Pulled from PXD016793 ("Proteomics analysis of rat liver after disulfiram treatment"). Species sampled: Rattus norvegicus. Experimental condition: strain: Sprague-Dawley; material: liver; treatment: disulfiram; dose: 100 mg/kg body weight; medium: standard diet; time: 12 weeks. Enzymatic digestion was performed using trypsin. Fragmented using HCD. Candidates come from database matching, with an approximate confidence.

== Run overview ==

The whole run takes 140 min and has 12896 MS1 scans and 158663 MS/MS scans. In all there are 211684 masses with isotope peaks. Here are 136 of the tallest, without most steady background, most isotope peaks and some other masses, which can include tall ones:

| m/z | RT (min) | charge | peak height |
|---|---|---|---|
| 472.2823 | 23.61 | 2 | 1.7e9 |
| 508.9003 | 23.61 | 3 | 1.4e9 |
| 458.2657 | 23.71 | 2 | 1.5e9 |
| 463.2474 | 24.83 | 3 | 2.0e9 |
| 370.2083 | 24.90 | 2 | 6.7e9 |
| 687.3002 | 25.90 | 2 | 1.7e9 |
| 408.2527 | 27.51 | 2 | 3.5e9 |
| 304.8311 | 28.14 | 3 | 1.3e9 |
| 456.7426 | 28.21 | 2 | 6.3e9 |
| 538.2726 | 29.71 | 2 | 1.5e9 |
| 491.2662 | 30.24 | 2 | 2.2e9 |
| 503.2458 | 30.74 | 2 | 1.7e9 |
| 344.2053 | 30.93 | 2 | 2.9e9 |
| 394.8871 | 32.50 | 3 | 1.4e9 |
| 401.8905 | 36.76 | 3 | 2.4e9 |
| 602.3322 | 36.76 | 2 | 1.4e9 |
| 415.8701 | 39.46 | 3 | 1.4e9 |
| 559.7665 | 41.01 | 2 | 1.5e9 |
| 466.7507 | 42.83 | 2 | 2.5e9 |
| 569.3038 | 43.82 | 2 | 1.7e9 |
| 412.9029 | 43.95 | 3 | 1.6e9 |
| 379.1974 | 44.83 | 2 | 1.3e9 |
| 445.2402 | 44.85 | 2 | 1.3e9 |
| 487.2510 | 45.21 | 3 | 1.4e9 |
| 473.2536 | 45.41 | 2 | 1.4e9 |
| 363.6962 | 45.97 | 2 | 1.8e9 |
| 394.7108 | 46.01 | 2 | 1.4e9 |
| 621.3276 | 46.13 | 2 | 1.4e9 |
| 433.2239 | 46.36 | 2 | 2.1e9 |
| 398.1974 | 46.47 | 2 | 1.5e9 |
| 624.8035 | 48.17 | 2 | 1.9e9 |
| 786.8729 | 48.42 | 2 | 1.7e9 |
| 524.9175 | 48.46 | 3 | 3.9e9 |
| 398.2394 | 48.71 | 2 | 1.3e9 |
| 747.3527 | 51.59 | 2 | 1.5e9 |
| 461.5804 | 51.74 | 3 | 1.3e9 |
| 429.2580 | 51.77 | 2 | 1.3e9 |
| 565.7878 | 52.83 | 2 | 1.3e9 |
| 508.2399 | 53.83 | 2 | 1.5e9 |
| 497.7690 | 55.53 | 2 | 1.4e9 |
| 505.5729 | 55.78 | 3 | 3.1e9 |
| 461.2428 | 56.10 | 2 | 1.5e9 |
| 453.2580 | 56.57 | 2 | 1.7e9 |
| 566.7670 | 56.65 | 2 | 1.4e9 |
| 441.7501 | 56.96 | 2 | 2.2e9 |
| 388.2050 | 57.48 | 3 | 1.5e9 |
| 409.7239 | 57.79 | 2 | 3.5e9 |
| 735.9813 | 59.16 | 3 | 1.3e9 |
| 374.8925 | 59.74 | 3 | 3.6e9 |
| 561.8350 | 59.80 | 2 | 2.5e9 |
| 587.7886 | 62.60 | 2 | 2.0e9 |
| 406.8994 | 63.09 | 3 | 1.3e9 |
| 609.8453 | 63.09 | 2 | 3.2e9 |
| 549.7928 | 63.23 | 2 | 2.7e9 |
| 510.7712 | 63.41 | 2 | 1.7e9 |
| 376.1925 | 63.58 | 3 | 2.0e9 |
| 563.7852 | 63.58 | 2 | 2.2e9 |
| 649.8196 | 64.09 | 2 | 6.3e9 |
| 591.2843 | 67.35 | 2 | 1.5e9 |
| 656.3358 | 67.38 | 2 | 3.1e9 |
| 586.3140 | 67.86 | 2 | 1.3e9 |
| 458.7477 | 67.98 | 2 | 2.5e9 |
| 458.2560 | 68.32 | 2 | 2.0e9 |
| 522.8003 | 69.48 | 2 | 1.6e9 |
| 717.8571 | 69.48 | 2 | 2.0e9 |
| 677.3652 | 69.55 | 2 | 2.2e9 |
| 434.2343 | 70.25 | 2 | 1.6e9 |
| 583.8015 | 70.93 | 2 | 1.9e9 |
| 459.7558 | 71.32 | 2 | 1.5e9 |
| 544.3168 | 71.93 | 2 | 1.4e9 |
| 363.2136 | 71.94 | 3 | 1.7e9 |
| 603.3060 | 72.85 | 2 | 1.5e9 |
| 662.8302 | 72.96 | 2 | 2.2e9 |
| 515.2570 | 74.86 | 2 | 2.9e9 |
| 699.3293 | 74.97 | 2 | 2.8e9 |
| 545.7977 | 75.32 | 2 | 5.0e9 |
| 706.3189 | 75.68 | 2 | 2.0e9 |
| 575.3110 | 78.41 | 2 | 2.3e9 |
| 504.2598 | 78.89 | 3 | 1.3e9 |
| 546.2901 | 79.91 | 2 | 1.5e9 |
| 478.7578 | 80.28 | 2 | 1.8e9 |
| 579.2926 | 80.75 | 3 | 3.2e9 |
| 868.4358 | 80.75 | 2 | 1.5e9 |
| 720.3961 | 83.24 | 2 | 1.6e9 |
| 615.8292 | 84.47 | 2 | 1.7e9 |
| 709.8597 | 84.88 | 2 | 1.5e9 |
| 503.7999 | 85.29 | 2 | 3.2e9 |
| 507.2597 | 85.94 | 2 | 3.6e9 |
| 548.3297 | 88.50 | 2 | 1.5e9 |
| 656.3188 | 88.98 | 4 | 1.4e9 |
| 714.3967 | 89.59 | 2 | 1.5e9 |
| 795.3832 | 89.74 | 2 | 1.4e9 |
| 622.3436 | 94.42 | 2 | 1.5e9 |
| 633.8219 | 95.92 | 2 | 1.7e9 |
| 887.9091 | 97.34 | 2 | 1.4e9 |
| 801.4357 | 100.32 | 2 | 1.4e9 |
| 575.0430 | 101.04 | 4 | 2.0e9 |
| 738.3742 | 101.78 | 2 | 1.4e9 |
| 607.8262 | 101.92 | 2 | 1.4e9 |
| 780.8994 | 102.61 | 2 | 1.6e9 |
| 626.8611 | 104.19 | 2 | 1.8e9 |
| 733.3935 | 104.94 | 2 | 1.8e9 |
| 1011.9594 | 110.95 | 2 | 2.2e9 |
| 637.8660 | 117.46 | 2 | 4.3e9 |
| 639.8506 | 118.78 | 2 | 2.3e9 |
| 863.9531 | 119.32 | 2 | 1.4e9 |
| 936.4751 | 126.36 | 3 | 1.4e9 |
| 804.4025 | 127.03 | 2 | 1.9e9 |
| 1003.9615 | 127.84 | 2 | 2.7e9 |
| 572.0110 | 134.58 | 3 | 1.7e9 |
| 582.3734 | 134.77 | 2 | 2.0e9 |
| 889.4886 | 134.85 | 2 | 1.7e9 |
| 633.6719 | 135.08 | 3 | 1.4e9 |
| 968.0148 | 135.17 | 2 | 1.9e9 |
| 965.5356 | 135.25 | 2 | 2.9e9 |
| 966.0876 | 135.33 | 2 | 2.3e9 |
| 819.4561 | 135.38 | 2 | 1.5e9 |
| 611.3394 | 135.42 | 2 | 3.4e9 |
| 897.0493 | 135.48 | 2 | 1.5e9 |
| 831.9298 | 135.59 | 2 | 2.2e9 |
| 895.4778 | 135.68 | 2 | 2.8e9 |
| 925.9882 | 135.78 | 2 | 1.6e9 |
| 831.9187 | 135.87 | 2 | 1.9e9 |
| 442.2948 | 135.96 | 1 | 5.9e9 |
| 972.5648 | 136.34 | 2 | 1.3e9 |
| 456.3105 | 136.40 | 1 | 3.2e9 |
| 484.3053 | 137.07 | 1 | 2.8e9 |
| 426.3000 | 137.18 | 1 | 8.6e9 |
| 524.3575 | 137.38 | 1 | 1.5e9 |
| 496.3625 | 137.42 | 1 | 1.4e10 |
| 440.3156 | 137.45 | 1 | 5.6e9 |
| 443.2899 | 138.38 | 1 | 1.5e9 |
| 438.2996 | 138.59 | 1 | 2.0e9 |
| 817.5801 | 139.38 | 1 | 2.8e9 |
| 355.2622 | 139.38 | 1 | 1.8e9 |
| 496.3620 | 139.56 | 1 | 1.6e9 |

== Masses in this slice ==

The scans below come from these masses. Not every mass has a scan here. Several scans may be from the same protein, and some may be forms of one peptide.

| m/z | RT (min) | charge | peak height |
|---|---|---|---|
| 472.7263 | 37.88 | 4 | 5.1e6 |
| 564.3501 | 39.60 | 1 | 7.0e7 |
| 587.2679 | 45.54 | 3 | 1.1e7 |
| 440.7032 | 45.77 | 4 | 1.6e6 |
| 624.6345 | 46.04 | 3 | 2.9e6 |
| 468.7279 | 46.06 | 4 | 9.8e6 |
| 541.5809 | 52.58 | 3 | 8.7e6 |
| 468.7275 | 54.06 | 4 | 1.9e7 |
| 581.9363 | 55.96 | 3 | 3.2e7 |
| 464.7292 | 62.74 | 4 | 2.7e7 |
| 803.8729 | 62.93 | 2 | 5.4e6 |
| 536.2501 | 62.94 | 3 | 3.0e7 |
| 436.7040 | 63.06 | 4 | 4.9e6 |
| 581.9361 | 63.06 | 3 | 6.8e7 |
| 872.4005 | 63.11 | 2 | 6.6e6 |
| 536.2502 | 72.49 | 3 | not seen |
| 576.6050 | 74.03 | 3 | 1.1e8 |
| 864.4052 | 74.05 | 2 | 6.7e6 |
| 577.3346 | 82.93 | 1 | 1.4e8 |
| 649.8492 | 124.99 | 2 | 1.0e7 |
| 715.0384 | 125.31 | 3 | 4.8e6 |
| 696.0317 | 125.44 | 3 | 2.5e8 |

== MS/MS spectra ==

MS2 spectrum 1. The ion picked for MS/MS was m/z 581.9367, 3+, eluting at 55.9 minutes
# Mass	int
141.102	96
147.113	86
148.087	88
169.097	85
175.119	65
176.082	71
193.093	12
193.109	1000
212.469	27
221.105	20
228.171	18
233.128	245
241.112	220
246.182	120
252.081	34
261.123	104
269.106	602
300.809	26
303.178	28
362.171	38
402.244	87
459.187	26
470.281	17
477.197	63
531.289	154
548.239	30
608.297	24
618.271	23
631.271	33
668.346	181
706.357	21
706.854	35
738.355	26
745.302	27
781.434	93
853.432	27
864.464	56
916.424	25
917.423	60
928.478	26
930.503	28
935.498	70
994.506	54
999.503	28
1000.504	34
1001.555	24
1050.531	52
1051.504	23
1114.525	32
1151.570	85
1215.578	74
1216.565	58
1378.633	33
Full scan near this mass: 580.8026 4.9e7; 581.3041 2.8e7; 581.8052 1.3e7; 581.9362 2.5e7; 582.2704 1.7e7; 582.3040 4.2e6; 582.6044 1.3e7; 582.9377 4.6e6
Proposed peptide: HMPYTDAM(ox)IHEVQR [near certain, 99%]
From: Cytochrome P450 2C7 (Cyp2c7, P05179)
Interpreted peaks:
175.119,y1+
241.112,a2+
269.106,b2+
303.178,y2+
362.171,internal PYT
402.244,y3+
477.197,internal PYTD
531.289,y4+
548.239,internal PYTDA
608.297,y10++
668.346,y5+
738.355,y12++
745.302,b6+
781.434,y6+
864.464,y7-CH4SO+
928.478,y7+
999.503,y8+
1000.504,y8+ iso1
1050.531,y9-CH4SO+
1114.525,y9+
1215.578,y10+
1378.633,y11+

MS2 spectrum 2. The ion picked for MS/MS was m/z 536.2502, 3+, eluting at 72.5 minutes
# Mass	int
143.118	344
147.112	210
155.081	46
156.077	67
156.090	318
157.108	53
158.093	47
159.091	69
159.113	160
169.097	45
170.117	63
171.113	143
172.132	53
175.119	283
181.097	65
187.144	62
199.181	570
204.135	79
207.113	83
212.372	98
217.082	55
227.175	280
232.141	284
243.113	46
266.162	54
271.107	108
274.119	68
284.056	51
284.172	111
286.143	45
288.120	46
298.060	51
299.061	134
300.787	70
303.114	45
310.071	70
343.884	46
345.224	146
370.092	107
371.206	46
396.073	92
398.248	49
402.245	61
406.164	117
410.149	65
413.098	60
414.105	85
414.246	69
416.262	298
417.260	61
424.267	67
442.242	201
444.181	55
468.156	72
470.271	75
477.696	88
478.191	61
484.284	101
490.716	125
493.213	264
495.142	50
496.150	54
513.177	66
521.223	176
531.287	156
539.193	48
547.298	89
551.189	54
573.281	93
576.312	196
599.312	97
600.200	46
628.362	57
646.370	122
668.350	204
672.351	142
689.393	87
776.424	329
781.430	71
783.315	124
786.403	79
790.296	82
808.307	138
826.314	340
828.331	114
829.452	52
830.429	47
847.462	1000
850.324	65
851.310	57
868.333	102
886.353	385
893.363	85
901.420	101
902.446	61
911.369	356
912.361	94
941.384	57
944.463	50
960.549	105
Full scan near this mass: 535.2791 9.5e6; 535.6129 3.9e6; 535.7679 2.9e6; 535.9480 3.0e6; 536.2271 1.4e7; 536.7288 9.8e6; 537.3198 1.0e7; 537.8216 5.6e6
Compared with scan 1, the neutral mass is about 137.06 Da lighter. Recurring here: that scan's y1+, y3+, y4+, y5+ and y6+.
Proposed peptide: MPYTDAM(ox)IHEVQR [toss-up, 60%]; else M(ox)PYTDAMIHEVQR [long shot, 30%]
The doubt is over which residue is modified.
From: Cytochrome P450 2C7 (Cyp2c7, P05179)
Interpreted peaks (first sequence):
157.108,y1-H2O+
158.093,y1-NH3+
175.119,y1+
402.245,y3+
493.213,b4+
531.287,y4+
668.350,y5+
781.430,y6+
808.307,b7-H2O+
826.314,b7+

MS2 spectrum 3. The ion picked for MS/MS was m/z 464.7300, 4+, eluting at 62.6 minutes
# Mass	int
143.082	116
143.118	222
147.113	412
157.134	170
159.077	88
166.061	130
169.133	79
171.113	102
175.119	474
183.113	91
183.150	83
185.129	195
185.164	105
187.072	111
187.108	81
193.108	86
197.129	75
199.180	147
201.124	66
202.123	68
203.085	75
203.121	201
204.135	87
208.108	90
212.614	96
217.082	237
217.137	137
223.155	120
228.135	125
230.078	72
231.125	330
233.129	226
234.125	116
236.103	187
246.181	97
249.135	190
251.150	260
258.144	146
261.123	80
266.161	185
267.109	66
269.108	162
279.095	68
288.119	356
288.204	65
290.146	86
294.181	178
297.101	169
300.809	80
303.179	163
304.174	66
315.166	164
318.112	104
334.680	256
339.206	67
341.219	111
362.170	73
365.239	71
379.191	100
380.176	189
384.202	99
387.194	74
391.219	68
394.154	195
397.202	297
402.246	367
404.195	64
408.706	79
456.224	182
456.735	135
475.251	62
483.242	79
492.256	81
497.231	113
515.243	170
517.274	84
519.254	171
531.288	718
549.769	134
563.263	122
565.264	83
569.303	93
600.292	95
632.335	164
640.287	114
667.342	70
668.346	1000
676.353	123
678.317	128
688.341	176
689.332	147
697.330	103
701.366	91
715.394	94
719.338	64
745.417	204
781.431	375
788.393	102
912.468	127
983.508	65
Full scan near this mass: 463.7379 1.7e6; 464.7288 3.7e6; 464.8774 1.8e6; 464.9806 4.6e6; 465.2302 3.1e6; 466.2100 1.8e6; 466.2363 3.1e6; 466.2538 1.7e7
Against scan 1, the neutral mass is about 112.10 Da heavier. The peaks in common include scan 1's y1+, y2+, y3+, y4+, y5+ and y6+.
Proposed peptide: KHMPYTDAMIHEVQR [near certain, 99%]
From: Cytochrome P450 2C7 (Cyp2c7, P05179)
Interpreted peaks:
175.119,y1+
249.135,b2-NH3+
266.161,b2+
288.119,internal TDA
303.179,y2+
318.112,internal DAM
334.680,y5++
362.170,internal PYT
379.191,b3-H2O+
380.176,b3-NH3+
391.219,y6++
397.202,b3+
402.246,y3+
456.735,y7++
492.256,y8++
531.288,y4+
549.769,y9++
600.292,y10++
640.287,b5-NH3+
668.346,y5+
781.431,y6+
912.468,y7+
983.508,y8+

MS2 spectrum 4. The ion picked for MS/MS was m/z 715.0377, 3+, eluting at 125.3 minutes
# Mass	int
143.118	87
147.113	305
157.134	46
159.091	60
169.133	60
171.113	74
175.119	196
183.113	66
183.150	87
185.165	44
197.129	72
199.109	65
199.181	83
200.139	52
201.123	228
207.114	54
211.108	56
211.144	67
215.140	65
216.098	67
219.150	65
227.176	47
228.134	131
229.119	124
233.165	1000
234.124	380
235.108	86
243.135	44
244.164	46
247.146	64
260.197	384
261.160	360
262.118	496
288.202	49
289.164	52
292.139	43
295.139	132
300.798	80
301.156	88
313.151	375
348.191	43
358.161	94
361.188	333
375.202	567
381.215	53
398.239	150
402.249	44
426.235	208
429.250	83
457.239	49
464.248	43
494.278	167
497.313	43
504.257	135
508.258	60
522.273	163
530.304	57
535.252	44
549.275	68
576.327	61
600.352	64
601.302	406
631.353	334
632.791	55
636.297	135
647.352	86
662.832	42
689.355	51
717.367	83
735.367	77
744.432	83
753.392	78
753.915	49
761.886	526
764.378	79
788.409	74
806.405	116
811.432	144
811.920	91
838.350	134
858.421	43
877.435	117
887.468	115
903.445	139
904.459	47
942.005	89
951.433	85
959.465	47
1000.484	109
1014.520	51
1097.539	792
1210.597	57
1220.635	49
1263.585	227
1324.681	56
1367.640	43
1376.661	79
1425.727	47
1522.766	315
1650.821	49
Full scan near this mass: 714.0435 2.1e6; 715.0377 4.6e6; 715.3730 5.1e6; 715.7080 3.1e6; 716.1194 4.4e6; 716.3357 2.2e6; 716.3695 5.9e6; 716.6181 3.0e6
Proposed peptide: FINFVPTNLPH(cam)AVTC(cam)DIK [very likely, 90%]
From: Cytochrome P450 2C7 (Cyp2c7, P05179)
Interpreted peaks:
143.118,internal AV-CO
147.113,y1+
169.133,internal VP-CO
171.113,internal AV
183.113,internal VT-H2O
183.150,internal LP-CO
197.129,internal VP
199.109,internal PT
200.139,internal IN-CO
201.123,internal VT
211.144,internal LP
216.098,internal TN
219.150,internal FV-CO
228.134,internal IN
229.119,internal DI
233.165,a2+
234.124,internal NF-CO
247.146,internal FV
260.197,y2+
261.160,b2+
262.118,internal NF
292.139,internal PH(cam)
295.139,internal PTN-H2O
313.151,internal PTN
361.188,internal NFV
375.202,b3+
426.235,internal PTNL
494.278,a4+
504.257,b4-H2O+
522.273,b4+
535.252,y4+
549.275,y9++
636.297,y5+
662.832,y11++
717.367,y6-H2O+
735.367,y6+
761.886,y13++
788.409,y7-H2O+
806.405,y7+
811.432,y14++
1000.484,y8+
1097.539,y9+
1324.681,y11+
1425.727,y12+
1522.766,y13+

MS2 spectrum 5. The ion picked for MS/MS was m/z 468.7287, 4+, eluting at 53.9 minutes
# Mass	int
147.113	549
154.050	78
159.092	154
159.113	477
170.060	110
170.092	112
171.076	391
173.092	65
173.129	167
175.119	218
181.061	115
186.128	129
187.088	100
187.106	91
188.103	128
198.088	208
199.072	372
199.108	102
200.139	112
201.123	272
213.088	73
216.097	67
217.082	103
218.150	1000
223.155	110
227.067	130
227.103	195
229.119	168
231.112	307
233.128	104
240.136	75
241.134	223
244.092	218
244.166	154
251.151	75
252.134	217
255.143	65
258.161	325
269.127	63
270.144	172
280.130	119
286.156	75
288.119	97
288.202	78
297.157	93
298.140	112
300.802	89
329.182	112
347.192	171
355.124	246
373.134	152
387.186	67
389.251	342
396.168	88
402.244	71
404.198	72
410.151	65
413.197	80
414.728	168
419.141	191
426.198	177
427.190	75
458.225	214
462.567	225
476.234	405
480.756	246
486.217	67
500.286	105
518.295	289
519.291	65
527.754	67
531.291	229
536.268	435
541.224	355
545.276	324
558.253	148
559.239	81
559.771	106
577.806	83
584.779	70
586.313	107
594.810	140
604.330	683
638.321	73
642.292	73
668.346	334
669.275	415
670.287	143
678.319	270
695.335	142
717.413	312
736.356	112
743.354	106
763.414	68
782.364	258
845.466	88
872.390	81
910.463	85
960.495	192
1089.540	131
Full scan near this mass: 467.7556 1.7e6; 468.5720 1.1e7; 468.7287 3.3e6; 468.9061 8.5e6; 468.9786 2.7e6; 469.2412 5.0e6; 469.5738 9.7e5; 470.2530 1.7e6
Against scan 3, the neutral mass is about 15.99 Da heavier. The peaks in common include scan 3's y1+, y3+, y4+ and y5+. Shifted by that mass: that scan's b3+ to 413.197.
Proposed peptide: KHM(ox)PYTDAMIHEVQR [likely, 80%]; else KHMPYTDAM(ox)IHEVQR [long shot, 10%]
The doubt is over which residue is modified.
From: Cytochrome P450 2C7 (Cyp2c7, P05179)
Interpreted peaks (first sequence):
175.119,y1+
286.156,y2-NH3+
396.168,b3-NH3+
402.244,y3+
413.197,b3+
531.291,y4+
668.346,y5+
763.414,y6-H2O+
872.390,y14++
Likely also present: QSVEDQIKEEAK, charge 3, m/z 468.57; its peaks: y1+ 147.113, b2+ 216.097, y2+ 218.150, y3+ 347.192, y4+ 476.234, b5+ 559.239, y5+ 604.330, y6+ 717.413, y7+ 845.466, y8+ 960.495, y9+ 1089.540

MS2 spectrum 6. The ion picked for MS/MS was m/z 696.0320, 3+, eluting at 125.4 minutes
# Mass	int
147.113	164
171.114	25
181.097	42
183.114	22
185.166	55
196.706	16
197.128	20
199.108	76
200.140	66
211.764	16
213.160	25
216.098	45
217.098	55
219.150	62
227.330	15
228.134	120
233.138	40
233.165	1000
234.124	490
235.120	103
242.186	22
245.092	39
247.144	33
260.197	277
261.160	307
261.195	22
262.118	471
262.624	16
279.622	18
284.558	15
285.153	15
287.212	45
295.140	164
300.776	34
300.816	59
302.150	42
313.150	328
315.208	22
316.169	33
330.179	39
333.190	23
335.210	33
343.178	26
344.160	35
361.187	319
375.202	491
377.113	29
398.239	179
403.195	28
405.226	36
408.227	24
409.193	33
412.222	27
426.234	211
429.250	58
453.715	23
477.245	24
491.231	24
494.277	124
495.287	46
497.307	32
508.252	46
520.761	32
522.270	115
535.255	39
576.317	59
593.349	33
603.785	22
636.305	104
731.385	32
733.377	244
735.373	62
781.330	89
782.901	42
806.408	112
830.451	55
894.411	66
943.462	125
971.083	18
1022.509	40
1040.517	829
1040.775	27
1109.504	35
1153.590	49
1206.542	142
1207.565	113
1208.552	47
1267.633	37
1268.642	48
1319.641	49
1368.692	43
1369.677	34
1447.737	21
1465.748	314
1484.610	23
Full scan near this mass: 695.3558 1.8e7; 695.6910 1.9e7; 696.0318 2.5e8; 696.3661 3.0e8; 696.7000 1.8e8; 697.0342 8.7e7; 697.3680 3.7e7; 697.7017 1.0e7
Against scan 4, this peptide measures about 57.02 Da lighter. Recurring here: that scan's b3+, b4+, y1+, y2+, y4+, y5+, y6+ and y7+. Moved by the same mass, divided by the ion's charge: that scan's y8+ to 943.462, y9+ to 1040.517, y9++ to 520.761, y12+ to 1368.692, y13+ to 1465.748.
Proposed peptide: FINFVPTNLPHAVTC(cam)DIK [near certain, 99%]
From: Cytochrome P450 2C7 (Cyp2c7, P05179)
Interpreted peaks:
147.113,y1+
171.114,internal AV
181.097,internal PT-H2O
197.128,internal VP
199.108,internal PT
200.140,internal IN-CO
216.098,internal TN
219.150,internal FV-CO
228.134,internal IN
233.165,a2+
234.124,internal NF-CO
235.120,internal PH
242.186,y2-H2O+
247.144,internal FV
260.197,y2+
261.160,b2+
262.118,internal NF
295.140,internal PTN-H2O
313.150,internal PTN
361.187,internal NFV
375.202,b3+
377.113,internal TC(cam)D
405.226,internal PHAV
412.222,internal VPTN
426.234,internal PTNL
494.277,a4+
520.761,y9++
522.270,b4+
535.255,y4+
636.305,y5+
733.377,y13++
735.373,y6+
782.901,y14++
806.408,y7+
943.462,y8+
1022.509,y9-H2O+
1040.517,y9+
1153.590,y10+
1267.633,y11+
1268.642,y11+ iso1
1368.692,y12+
1447.737,y13-H2O+
1465.748,y13+

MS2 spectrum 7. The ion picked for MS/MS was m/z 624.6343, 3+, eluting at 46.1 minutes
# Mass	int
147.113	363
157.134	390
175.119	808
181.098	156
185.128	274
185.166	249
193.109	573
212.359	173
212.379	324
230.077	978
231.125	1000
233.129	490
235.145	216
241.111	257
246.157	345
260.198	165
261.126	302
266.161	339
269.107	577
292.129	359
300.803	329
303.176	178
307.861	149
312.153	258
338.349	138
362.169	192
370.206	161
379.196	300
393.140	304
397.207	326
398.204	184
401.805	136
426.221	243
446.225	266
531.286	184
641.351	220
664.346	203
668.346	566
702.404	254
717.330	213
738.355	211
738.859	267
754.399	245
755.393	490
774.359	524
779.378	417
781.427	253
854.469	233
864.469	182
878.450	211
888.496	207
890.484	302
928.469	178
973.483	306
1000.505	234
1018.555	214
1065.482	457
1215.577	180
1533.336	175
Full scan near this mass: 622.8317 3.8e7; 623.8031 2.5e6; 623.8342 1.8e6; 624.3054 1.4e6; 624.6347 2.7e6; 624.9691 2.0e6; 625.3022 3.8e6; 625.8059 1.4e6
Compared with scan 3, the neutral mass is about 15.99 Da heavier. The peaks in common include that scan's b2+, b3+, y1+, y2+, y4+, y5+ and y6+. Shifted by that mass: scan 3's y7+ to 928.469.
Proposed peptide: KHMPYTDAM(ox)IHEVQR [near certain, 99%]
From: Cytochrome P450 2C7 (Cyp2c7, P05179)
Interpreted peaks:
175.119,y1+
266.161,b2+
303.176,y2+
379.196,b3-H2O+
397.207,b3+
531.286,y4+
668.346,y5+
738.355,y12++
738.859,y12++ iso1
781.427,y6+
864.469,y7-CH4SO+
928.469,y7+
1215.577,y10+

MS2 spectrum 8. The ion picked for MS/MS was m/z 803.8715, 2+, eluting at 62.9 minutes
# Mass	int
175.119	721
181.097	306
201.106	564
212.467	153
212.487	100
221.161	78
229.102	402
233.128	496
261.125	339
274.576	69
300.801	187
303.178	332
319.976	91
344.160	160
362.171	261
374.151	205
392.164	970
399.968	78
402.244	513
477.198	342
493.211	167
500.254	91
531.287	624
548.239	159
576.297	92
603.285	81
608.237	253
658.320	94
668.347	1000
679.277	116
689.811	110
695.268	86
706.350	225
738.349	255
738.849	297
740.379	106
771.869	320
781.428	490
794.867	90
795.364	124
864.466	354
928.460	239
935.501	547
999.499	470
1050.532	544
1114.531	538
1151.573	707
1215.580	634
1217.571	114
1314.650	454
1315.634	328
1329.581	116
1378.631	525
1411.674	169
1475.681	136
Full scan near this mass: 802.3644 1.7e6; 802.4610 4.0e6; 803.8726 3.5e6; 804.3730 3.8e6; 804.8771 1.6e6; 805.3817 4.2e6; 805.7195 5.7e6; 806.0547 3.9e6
Relative to scan 1, the neutral mass is about 137.06 Da lighter. Recurring here: scan 1's y5+, y6+, y7+, y8+, y9+, y10+, y11+ and y12++. Shifted by that mass: that scan's b6+ to 608.237 (b5+ here).
Proposed peptide: MPYTDAM(ox)IHEVQR [near certain, 99%]
From: Cytochrome P450 2C7 (Cyp2c7, P05179)
Interpreted peaks:
175.119,y1+
201.106,a2+
229.102,b2+
233.128,internal PY-CO
261.125,internal PY
303.178,y2+
344.160,internal PYT-H2O
362.171,internal PYT
374.151,b3-H2O+
392.164,b3+
402.244,y3+
477.198,internal PYTD
493.211,b4+
500.254,y8++
531.287,y4+
608.237,b5+
668.347,y5+
679.277,b6+
695.268,internal PYTDAM(ox)
706.350,y12-CH4SO++
738.349,y12++
738.849,y12++ iso1
771.869,prec-CH4SO++
781.428,y6+
794.867,prec-H2O++
795.364,prec-NH3++
864.466,y7-CH4SO+
928.460,y7+
935.501,y8-CH4SO+
999.499,y8+
1050.532,y9-CH4SO+
1114.531,y9+
1151.573,y10-CH4SO+
1215.580,y10+
1378.631,y11+
1475.681,y12+

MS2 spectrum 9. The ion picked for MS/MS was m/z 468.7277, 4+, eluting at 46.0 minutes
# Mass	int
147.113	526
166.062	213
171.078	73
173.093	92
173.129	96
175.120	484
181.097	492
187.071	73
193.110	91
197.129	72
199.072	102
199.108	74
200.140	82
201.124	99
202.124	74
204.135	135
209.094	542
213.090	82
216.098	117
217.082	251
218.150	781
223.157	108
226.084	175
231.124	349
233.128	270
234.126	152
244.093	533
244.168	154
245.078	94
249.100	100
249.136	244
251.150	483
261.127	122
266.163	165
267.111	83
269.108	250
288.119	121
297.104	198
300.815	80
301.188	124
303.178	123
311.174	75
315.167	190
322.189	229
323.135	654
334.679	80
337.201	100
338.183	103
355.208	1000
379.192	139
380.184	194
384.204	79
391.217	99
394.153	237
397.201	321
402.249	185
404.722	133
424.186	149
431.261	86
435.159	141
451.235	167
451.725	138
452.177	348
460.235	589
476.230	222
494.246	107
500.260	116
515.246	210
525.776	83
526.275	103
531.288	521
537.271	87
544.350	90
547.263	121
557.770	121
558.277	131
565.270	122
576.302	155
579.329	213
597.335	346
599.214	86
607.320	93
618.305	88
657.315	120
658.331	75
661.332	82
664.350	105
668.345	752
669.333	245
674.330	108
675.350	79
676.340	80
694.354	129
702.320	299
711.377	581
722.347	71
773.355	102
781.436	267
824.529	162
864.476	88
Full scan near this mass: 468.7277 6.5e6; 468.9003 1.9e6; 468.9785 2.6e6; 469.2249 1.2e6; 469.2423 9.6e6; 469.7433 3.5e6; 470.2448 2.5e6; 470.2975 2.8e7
Same neutral mass as scan 7, at another charge and at about the same time. Recurring here: scan 7's b2+, b3+, y1+, y2+, y4+, y5+ and y6+.
Proposed peptide: KHMPYTDAM(ox)IHEVQR [near certain, 99%]
From: Cytochrome P450 2C7 (Cyp2c7, P05179)
Interpreted peaks:
175.120,y1+
193.110,y3-NH3++
199.108,b3++
249.136,b2-NH3+
266.163,b2+
303.178,y2+
334.679,y5++
379.192,b3-H2O+
391.217,y6++
397.201,b3+
402.249,y3+
494.246,b4+
500.260,y8++
531.288,y4+
557.770,y9++
657.315,b5+
668.345,y5+
781.436,y6+
864.476,y7-CH4SO+

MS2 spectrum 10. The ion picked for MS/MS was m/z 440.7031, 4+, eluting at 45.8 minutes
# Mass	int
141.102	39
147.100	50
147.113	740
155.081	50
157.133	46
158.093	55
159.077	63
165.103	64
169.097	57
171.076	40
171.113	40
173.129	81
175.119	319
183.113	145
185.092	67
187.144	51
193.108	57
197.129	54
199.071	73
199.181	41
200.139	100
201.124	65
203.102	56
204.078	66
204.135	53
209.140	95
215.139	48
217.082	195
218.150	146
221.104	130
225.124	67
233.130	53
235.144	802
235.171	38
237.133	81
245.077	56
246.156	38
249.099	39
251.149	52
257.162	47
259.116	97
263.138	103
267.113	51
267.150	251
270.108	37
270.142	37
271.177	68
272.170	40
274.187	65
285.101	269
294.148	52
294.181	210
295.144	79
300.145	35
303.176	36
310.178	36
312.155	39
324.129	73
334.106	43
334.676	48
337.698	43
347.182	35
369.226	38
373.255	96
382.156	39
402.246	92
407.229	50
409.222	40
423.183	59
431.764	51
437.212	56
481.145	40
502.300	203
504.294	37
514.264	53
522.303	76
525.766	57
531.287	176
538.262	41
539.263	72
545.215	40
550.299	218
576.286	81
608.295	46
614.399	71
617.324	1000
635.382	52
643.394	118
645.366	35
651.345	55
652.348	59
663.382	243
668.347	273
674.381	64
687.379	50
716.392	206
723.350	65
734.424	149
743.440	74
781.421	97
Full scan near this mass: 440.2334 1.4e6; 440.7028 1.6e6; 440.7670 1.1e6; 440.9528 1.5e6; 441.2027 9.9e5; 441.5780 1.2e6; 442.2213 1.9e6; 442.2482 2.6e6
Against scan 1, the neutral mass is about 16.00 Da heavier. The peaks in common include scan 1's y1+, y2+, y3+, y4+, y5+, y6+ and y10++. Shifted by that mass: that scan's b2+ to 285.101.
Proposed peptide: HM(ox)PYTDAM(ox)IHEVQR [very likely, 90%]
From: Cytochrome P450 2C7 (Cyp2c7, P05179)
Interpreted peaks:
158.093,y1-NH3+
175.119,y1+
221.104,b2-CH4SO+
285.101,b2+
303.176,y2+
334.676,y5++
382.156,b3+
402.246,y3+
514.264,y4-NH3+
531.287,y4+
545.215,b4+
608.295,y10++
668.347,y5+
781.421,y6+
Likely also present: YVDEVVR, charge 2, m/z 440.23; its peaks: b2+ 263.138, y2+ 274.187, y3+ 373.255, y4+ 502.300, y5+ 617.324, y6+ 716.392

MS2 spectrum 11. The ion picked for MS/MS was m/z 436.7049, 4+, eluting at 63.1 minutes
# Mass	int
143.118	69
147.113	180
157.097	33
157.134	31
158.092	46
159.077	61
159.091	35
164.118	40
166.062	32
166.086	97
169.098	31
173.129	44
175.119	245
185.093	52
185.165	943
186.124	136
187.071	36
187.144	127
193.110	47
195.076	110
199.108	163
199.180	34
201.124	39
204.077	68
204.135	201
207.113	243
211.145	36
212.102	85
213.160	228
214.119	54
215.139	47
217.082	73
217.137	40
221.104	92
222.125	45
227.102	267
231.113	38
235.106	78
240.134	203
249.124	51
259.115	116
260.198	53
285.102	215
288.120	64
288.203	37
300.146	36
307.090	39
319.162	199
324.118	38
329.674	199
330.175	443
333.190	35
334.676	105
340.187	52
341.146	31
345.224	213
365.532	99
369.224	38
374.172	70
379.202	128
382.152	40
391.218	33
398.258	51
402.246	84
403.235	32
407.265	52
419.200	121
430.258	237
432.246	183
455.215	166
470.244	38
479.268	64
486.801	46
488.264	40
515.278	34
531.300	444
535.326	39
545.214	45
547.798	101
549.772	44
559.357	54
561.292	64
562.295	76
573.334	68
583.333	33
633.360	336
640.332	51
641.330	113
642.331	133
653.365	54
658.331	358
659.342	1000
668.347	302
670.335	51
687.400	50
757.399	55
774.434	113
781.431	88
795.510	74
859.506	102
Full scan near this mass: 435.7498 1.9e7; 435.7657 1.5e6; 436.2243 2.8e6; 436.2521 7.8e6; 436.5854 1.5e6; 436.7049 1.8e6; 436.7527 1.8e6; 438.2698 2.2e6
The same neutral mass as scan 1, at another charge, but 7 min later. A modification may sit on another residue here, which would move the fragments between the two sites. Shared peaks include scan 1's y1+, y3+, y5+ and y6+.
Proposed peptide: HM(ox)PYTDAMIHEVQR [very likely, 90%]
From: Cytochrome P450 2C7 (Cyp2c7, P05179)
Interpreted peaks:
158.092,y1-NH3+
175.119,y1+
221.104,b2-CH4SO+
285.102,b2+
334.676,y5++
382.152,b3+
391.218,y6++
402.246,y3+
545.214,b4+
549.772,y9++
668.347,y5+
781.431,y6+

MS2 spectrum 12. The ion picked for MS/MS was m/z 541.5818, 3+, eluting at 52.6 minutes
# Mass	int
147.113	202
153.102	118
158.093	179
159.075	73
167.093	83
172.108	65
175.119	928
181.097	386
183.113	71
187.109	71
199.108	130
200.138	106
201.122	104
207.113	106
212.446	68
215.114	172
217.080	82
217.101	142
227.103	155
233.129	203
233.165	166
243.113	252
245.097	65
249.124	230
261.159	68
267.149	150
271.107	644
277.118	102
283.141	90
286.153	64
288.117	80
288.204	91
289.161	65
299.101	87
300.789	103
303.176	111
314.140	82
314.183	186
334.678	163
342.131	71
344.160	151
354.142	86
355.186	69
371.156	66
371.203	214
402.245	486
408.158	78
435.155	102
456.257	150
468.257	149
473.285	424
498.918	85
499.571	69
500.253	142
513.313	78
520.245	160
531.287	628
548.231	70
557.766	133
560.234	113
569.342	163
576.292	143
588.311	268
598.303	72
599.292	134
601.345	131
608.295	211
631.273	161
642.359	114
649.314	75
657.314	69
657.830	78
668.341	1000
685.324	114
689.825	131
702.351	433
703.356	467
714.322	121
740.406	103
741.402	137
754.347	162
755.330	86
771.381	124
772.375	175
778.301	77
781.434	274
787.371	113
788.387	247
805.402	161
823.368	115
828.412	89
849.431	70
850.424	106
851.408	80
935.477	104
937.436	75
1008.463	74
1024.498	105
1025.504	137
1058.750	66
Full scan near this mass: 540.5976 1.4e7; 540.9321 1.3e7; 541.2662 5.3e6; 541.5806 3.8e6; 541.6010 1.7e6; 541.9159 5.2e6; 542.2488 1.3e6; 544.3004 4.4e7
Against scan 8, this peptide measures about 16.00 Da heavier. Recurring here: scan 8's y1+, y2+, y3+, y4+, y5+, y6+ and y8++. Shifted by that mass: that scan's b2+ to 245.097, b3+ to 408.158.
Proposed peptide: M(ox)PYTDAM(ox)IHEVQR [near certain, 99%]
From: Cytochrome P450 2C7 (Cyp2c7, P05179)
Interpreted peaks:
158.093,y1-NH3+
175.119,y1+
181.097,b2-CH4SO+
217.101,a2+
245.097,b2+
286.153,y2-NH3+
288.117,internal TDA
303.176,y2+
334.678,y5++
344.160,b3-CH4SO+
402.245,y3+
408.158,b3+
435.155,internal TDAM(ox)
500.253,y8++
520.245,prec-CH4SO+++
531.287,y4+
548.231,internal PYTDA
557.766,y9++
560.234,b5-CH4SO+
576.292,y10-CH4SO++
599.292,y10-H2O++
608.295,y10++
631.273,b6-CH4SO+
668.341,y5+
689.825,y11++
778.301,b7-CH4SO+
781.434,y6+
Likely also present: AKGNPESSFNDANLR, charge 3, m/z 540.60; its peaks: b2+ 200.138, y2+ 288.204, b4+ 371.203, b5+ 468.257, y4+ 473.285, y5+ 588.311, y6+ 702.351

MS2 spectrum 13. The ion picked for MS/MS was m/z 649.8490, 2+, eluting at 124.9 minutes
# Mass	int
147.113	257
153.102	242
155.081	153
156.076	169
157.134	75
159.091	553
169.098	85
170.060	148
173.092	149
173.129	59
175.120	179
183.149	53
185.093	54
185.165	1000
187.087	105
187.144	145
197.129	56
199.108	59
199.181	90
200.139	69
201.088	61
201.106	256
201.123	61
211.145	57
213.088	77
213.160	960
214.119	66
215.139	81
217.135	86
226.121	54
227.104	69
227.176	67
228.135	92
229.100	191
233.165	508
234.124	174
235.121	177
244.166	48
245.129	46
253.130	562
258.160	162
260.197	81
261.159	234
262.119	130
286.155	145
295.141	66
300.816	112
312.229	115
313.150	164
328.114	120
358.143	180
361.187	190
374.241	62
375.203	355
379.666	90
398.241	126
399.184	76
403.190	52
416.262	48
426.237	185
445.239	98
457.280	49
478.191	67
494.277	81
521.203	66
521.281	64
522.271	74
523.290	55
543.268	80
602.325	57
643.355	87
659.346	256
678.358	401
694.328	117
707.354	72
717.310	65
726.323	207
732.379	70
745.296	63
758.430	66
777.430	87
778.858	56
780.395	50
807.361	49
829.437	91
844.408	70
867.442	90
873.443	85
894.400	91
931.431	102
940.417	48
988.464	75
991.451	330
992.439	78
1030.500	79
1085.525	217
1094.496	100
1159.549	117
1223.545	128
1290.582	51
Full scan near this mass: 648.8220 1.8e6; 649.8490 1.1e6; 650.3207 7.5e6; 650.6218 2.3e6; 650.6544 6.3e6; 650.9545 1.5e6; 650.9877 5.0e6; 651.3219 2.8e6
Against scan 6, this peptide measures about 787.39 Da lighter. The peaks in common include scan 6's b2+, b3+ and b4+. Shifted by that mass: that scan's y8+ to 156.076 (y1+ here), y9+ to 253.130 (y2+ here), y13+ to 678.358 (y6+ here).
Proposed peptide: FINFVPTNLPH [near certain, 99%]
From: Cytochrome P450 2C7 (Cyp2c7, P05179)
Interpreted peaks:
156.076,y1+
233.165,a2+
235.121,y2-H2O+
253.130,y2+
261.159,b2+
375.203,b3+
494.277,a4+
522.271,b4+
678.358,y6+
777.430,y7+

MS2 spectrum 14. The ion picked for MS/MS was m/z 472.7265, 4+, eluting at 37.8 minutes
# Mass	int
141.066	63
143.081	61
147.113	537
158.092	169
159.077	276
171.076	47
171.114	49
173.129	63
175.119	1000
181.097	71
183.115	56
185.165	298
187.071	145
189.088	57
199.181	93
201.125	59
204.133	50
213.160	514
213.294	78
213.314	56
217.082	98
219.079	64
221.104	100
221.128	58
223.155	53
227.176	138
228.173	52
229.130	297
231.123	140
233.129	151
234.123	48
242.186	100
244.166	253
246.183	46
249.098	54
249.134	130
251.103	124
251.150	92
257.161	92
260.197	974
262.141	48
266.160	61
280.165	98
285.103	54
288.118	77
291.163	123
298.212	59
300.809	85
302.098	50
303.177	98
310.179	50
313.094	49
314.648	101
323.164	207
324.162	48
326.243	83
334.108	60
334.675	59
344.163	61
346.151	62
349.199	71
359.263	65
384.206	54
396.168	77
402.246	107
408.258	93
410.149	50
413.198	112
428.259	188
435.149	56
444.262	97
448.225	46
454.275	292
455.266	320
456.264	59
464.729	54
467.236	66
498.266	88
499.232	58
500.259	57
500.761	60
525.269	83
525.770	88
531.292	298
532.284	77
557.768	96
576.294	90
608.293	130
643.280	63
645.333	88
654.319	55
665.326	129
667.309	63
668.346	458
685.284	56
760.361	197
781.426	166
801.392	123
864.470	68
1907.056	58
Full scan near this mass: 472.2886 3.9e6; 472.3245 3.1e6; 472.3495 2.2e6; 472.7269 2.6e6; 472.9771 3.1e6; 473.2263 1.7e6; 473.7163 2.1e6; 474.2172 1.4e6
Relative to scan 9, the neutral mass is about 16.00 Da heavier. The peaks in common include that scan's y2+, y3+, y4+, y5+, y5++, y6+, y8++ and y9++. Shifted by that mass: that scan's b3+ to 413.198.
Proposed peptide: KHM(ox)PYTDAM(ox)IHEVQR [near certain, 99%]
From: Cytochrome P450 2C7 (Cyp2c7, P05179)
Interpreted peaks:
158.092,y1-NH3+
175.119,y1+
249.134,b2-NH3+
266.160,b2+
288.118,internal TDA
303.177,y2+
334.108,internal DAM(ox)
334.675,y5++
349.199,b3-CH4SO+
396.168,b3-NH3+
402.246,y3+
413.198,b3+
464.729,y7++
500.259,y8++
500.761,y8++ iso1
525.770,y9-CH4SO++
531.292,y4+
557.768,y9++
576.294,y10-CH4SO++
608.293,y10++
668.346,y5+
781.426,y6+
864.470,y7-CH4SO+
Likely also present: DADFHVDK, charge 2, m/z 473.72; its peaks: y1+ 147.113, b2+ 187.071, y2+ 262.141, b3+ 302.098, y4+ 498.266, y5+ 645.333, y6+ 760.361

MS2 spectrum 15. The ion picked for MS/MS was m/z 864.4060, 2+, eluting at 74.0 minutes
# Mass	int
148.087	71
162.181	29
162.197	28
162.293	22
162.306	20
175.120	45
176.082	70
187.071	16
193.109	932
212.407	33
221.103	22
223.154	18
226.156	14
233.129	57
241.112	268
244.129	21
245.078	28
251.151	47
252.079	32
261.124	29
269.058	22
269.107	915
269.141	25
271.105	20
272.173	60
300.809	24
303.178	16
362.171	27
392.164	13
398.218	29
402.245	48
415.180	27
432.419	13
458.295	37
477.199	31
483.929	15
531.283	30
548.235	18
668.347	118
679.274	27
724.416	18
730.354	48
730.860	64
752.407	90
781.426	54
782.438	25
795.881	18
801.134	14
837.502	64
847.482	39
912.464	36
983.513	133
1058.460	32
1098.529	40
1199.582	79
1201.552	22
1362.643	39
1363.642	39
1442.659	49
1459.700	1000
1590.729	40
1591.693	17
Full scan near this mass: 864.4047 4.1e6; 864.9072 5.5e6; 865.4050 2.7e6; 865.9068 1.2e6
Against scan 1, this peptide measures about 15.99 Da lighter. Shared peaks include that scan's b2+, y1+, y2+, y3+, y4+, y5+ and y6+. Moved by the same mass, divided by the ion's charge: scan 1's y8+ to 983.513, y9+ to 1098.529, y10+ to 1199.582, y11+ to 1362.643, y12++ to 730.354.
Proposed peptide: HMPYTDAMIHEVQR [near certain, 99%]
From: Cytochrome P450 2C7 (Cyp2c7, P05179)
Interpreted peaks:
175.120,y1+
187.071,internal DA
223.154,internal IH-CO
233.129,internal PY-CO
241.112,a2+
251.151,internal IH
261.124,internal PY
269.107,b2+
303.178,y2+
362.171,internal PYT
392.164,internal MPY
402.245,y3+
477.199,internal PYTD
531.283,y4+
548.235,internal PYTDA
668.347,y5+
679.274,internal PYTDAM
730.354,y12++
730.860,y12++ iso1
781.426,y6+
795.881,y13++
912.464,y7+
983.513,y8+
1098.529,y9+
1199.582,y10+
1362.643,y11+
1363.642,y11+ iso1
1442.659,y12-NH3+
1459.700,y12+
1590.729,y13+

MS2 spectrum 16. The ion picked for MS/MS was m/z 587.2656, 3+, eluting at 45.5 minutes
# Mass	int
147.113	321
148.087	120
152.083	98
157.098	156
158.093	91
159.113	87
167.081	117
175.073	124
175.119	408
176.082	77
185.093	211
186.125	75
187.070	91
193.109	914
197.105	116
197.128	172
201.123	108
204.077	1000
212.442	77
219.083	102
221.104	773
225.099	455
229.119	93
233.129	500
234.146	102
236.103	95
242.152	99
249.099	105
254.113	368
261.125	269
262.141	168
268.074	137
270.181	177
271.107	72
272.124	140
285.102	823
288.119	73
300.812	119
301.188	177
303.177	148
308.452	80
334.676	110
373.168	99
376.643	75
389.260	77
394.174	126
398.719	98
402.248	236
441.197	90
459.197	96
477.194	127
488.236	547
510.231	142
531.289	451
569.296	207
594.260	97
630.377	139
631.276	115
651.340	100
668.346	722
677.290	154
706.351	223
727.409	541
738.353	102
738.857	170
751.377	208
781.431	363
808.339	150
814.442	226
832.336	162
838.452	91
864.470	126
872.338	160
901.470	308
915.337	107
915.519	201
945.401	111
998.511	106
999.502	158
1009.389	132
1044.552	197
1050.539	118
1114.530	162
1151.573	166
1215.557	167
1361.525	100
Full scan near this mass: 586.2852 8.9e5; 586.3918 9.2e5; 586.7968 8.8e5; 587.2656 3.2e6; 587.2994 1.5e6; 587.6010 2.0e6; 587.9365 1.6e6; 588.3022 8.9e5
Same neutral mass as scan 10, in a different charge state and at about the same time. Shared peaks include scan 10's b2+, y1+, y2+, y3+, y4+, y5+, y5++ and y6+.
Proposed peptide: HM(ox)PYTDAM(ox)IHEVQR [near certain, 99%]
From: Cytochrome P450 2C7 (Cyp2c7, P05179)
Interpreted peaks:
158.093,y1-NH3+
175.119,y1+
221.104,b2-CH4SO+
285.102,b2+
288.119,internal TDA
303.177,y2+
334.676,y5++
402.248,y3+
477.194,internal PYTD
531.289,y4+
668.346,y5+
706.351,y12-CH4SO++
738.353,y12++
738.857,y12++ iso1
781.431,y6+
832.336,b7+
864.470,y7-CH4SO+
999.502,y8+
1114.530,y9+
1151.573,y10-CH4SO+

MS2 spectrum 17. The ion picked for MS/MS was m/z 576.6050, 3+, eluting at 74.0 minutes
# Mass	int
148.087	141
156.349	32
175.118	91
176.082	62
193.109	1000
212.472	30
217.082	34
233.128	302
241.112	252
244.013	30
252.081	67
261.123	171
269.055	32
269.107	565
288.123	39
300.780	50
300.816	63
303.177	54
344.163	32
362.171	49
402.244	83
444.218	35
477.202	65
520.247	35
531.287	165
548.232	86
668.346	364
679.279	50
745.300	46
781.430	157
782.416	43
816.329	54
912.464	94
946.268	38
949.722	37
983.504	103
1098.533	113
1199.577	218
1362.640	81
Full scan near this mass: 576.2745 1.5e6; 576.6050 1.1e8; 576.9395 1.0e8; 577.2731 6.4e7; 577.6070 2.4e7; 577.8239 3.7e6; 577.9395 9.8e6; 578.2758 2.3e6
The same neutral mass as scan 15, at another charge and at about the same time. Recurring here: scan 15's y4+, y5+, y6+, y7+, y8+, y9+, y10+ and y11+.
Proposed peptide: HMPYTDAMIHEVQR [near certain, 99%]
From: Cytochrome P450 2C7 (Cyp2c7, P05179)
Interpreted peaks:
175.118,y1+
217.082,internal TD
233.128,internal PY-CO
241.112,a2+
261.123,internal PY
269.107,b2+
303.177,y2+
362.171,internal PYT
402.244,y3+
531.287,y4+
548.232,internal PYTDA
668.346,y5+
745.300,b6+
781.430,y6+
816.329,b7+
912.464,y7+
983.504,y8+
1098.533,y9+
1199.577,y10+
1362.640,y11+

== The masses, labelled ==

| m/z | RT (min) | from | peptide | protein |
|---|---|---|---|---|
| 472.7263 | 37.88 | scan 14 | KHM(ox)PYTDAM(ox)IHEVQR | Cyp2c7 |
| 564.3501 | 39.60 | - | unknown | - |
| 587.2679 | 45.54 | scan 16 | HM(ox)PYTDAM(ox)IHEVQR | Cyp2c7 |
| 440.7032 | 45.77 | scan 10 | HM(ox)PYTDAM(ox)IHEVQR | Cyp2c7 |
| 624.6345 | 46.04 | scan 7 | KHMPYTDAM(ox)IHEVQR | Cyp2c7 |
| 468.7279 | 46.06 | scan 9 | KHMPYTDAM(ox)IHEVQR | Cyp2c7 |
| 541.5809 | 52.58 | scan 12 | M(ox)PYTDAM(ox)IHEVQR | Cyp2c7 |
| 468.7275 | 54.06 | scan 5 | KHM(ox)PYTDAMIHEVQR (site uncertain) | Cyp2c7 |
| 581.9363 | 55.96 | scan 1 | HMPYTDAM(ox)IHEVQR | Cyp2c7 |
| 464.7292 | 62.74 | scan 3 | KHMPYTDAMIHEVQR | Cyp2c7 |
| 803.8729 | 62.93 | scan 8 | MPYTDAM(ox)IHEVQR | Cyp2c7 |
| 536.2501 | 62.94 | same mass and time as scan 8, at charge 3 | MPYTDAM(ox)IHEVQR | Cyp2c7 |
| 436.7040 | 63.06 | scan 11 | HM(ox)PYTDAMIHEVQR | Cyp2c7 |
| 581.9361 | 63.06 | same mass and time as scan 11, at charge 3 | HM(ox)PYTDAMIHEVQR | Cyp2c7 |
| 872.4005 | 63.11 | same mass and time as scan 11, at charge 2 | HM(ox)PYTDAMIHEVQR | Cyp2c7 |
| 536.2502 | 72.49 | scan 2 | MPYTDAM(ox)IHEVQR (site uncertain) | Cyp2c7 |
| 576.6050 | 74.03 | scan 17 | HMPYTDAMIHEVQR | Cyp2c7 |
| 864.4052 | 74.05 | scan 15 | HMPYTDAMIHEVQR | Cyp2c7 |
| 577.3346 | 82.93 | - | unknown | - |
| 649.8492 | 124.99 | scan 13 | FINFVPTNLPH | Cyp2c7 |
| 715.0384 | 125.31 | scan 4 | FINFVPTNLPH(cam)AVTC(cam)DIK | Cyp2c7 |
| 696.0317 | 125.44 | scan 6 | FINFVPTNLPHAVTC(cam)DIK | Cyp2c7 |

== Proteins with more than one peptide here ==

- Scans 1, 2, 3, 4, 5, 6, 7, 8, 9, 10, 11, 12, 13, 14, 15, 16 and 17: 5 peptides of Cytochrome P450 2C7 (Cyp2c7, P05179). These scans cover residues 343-375 of its 490 residues.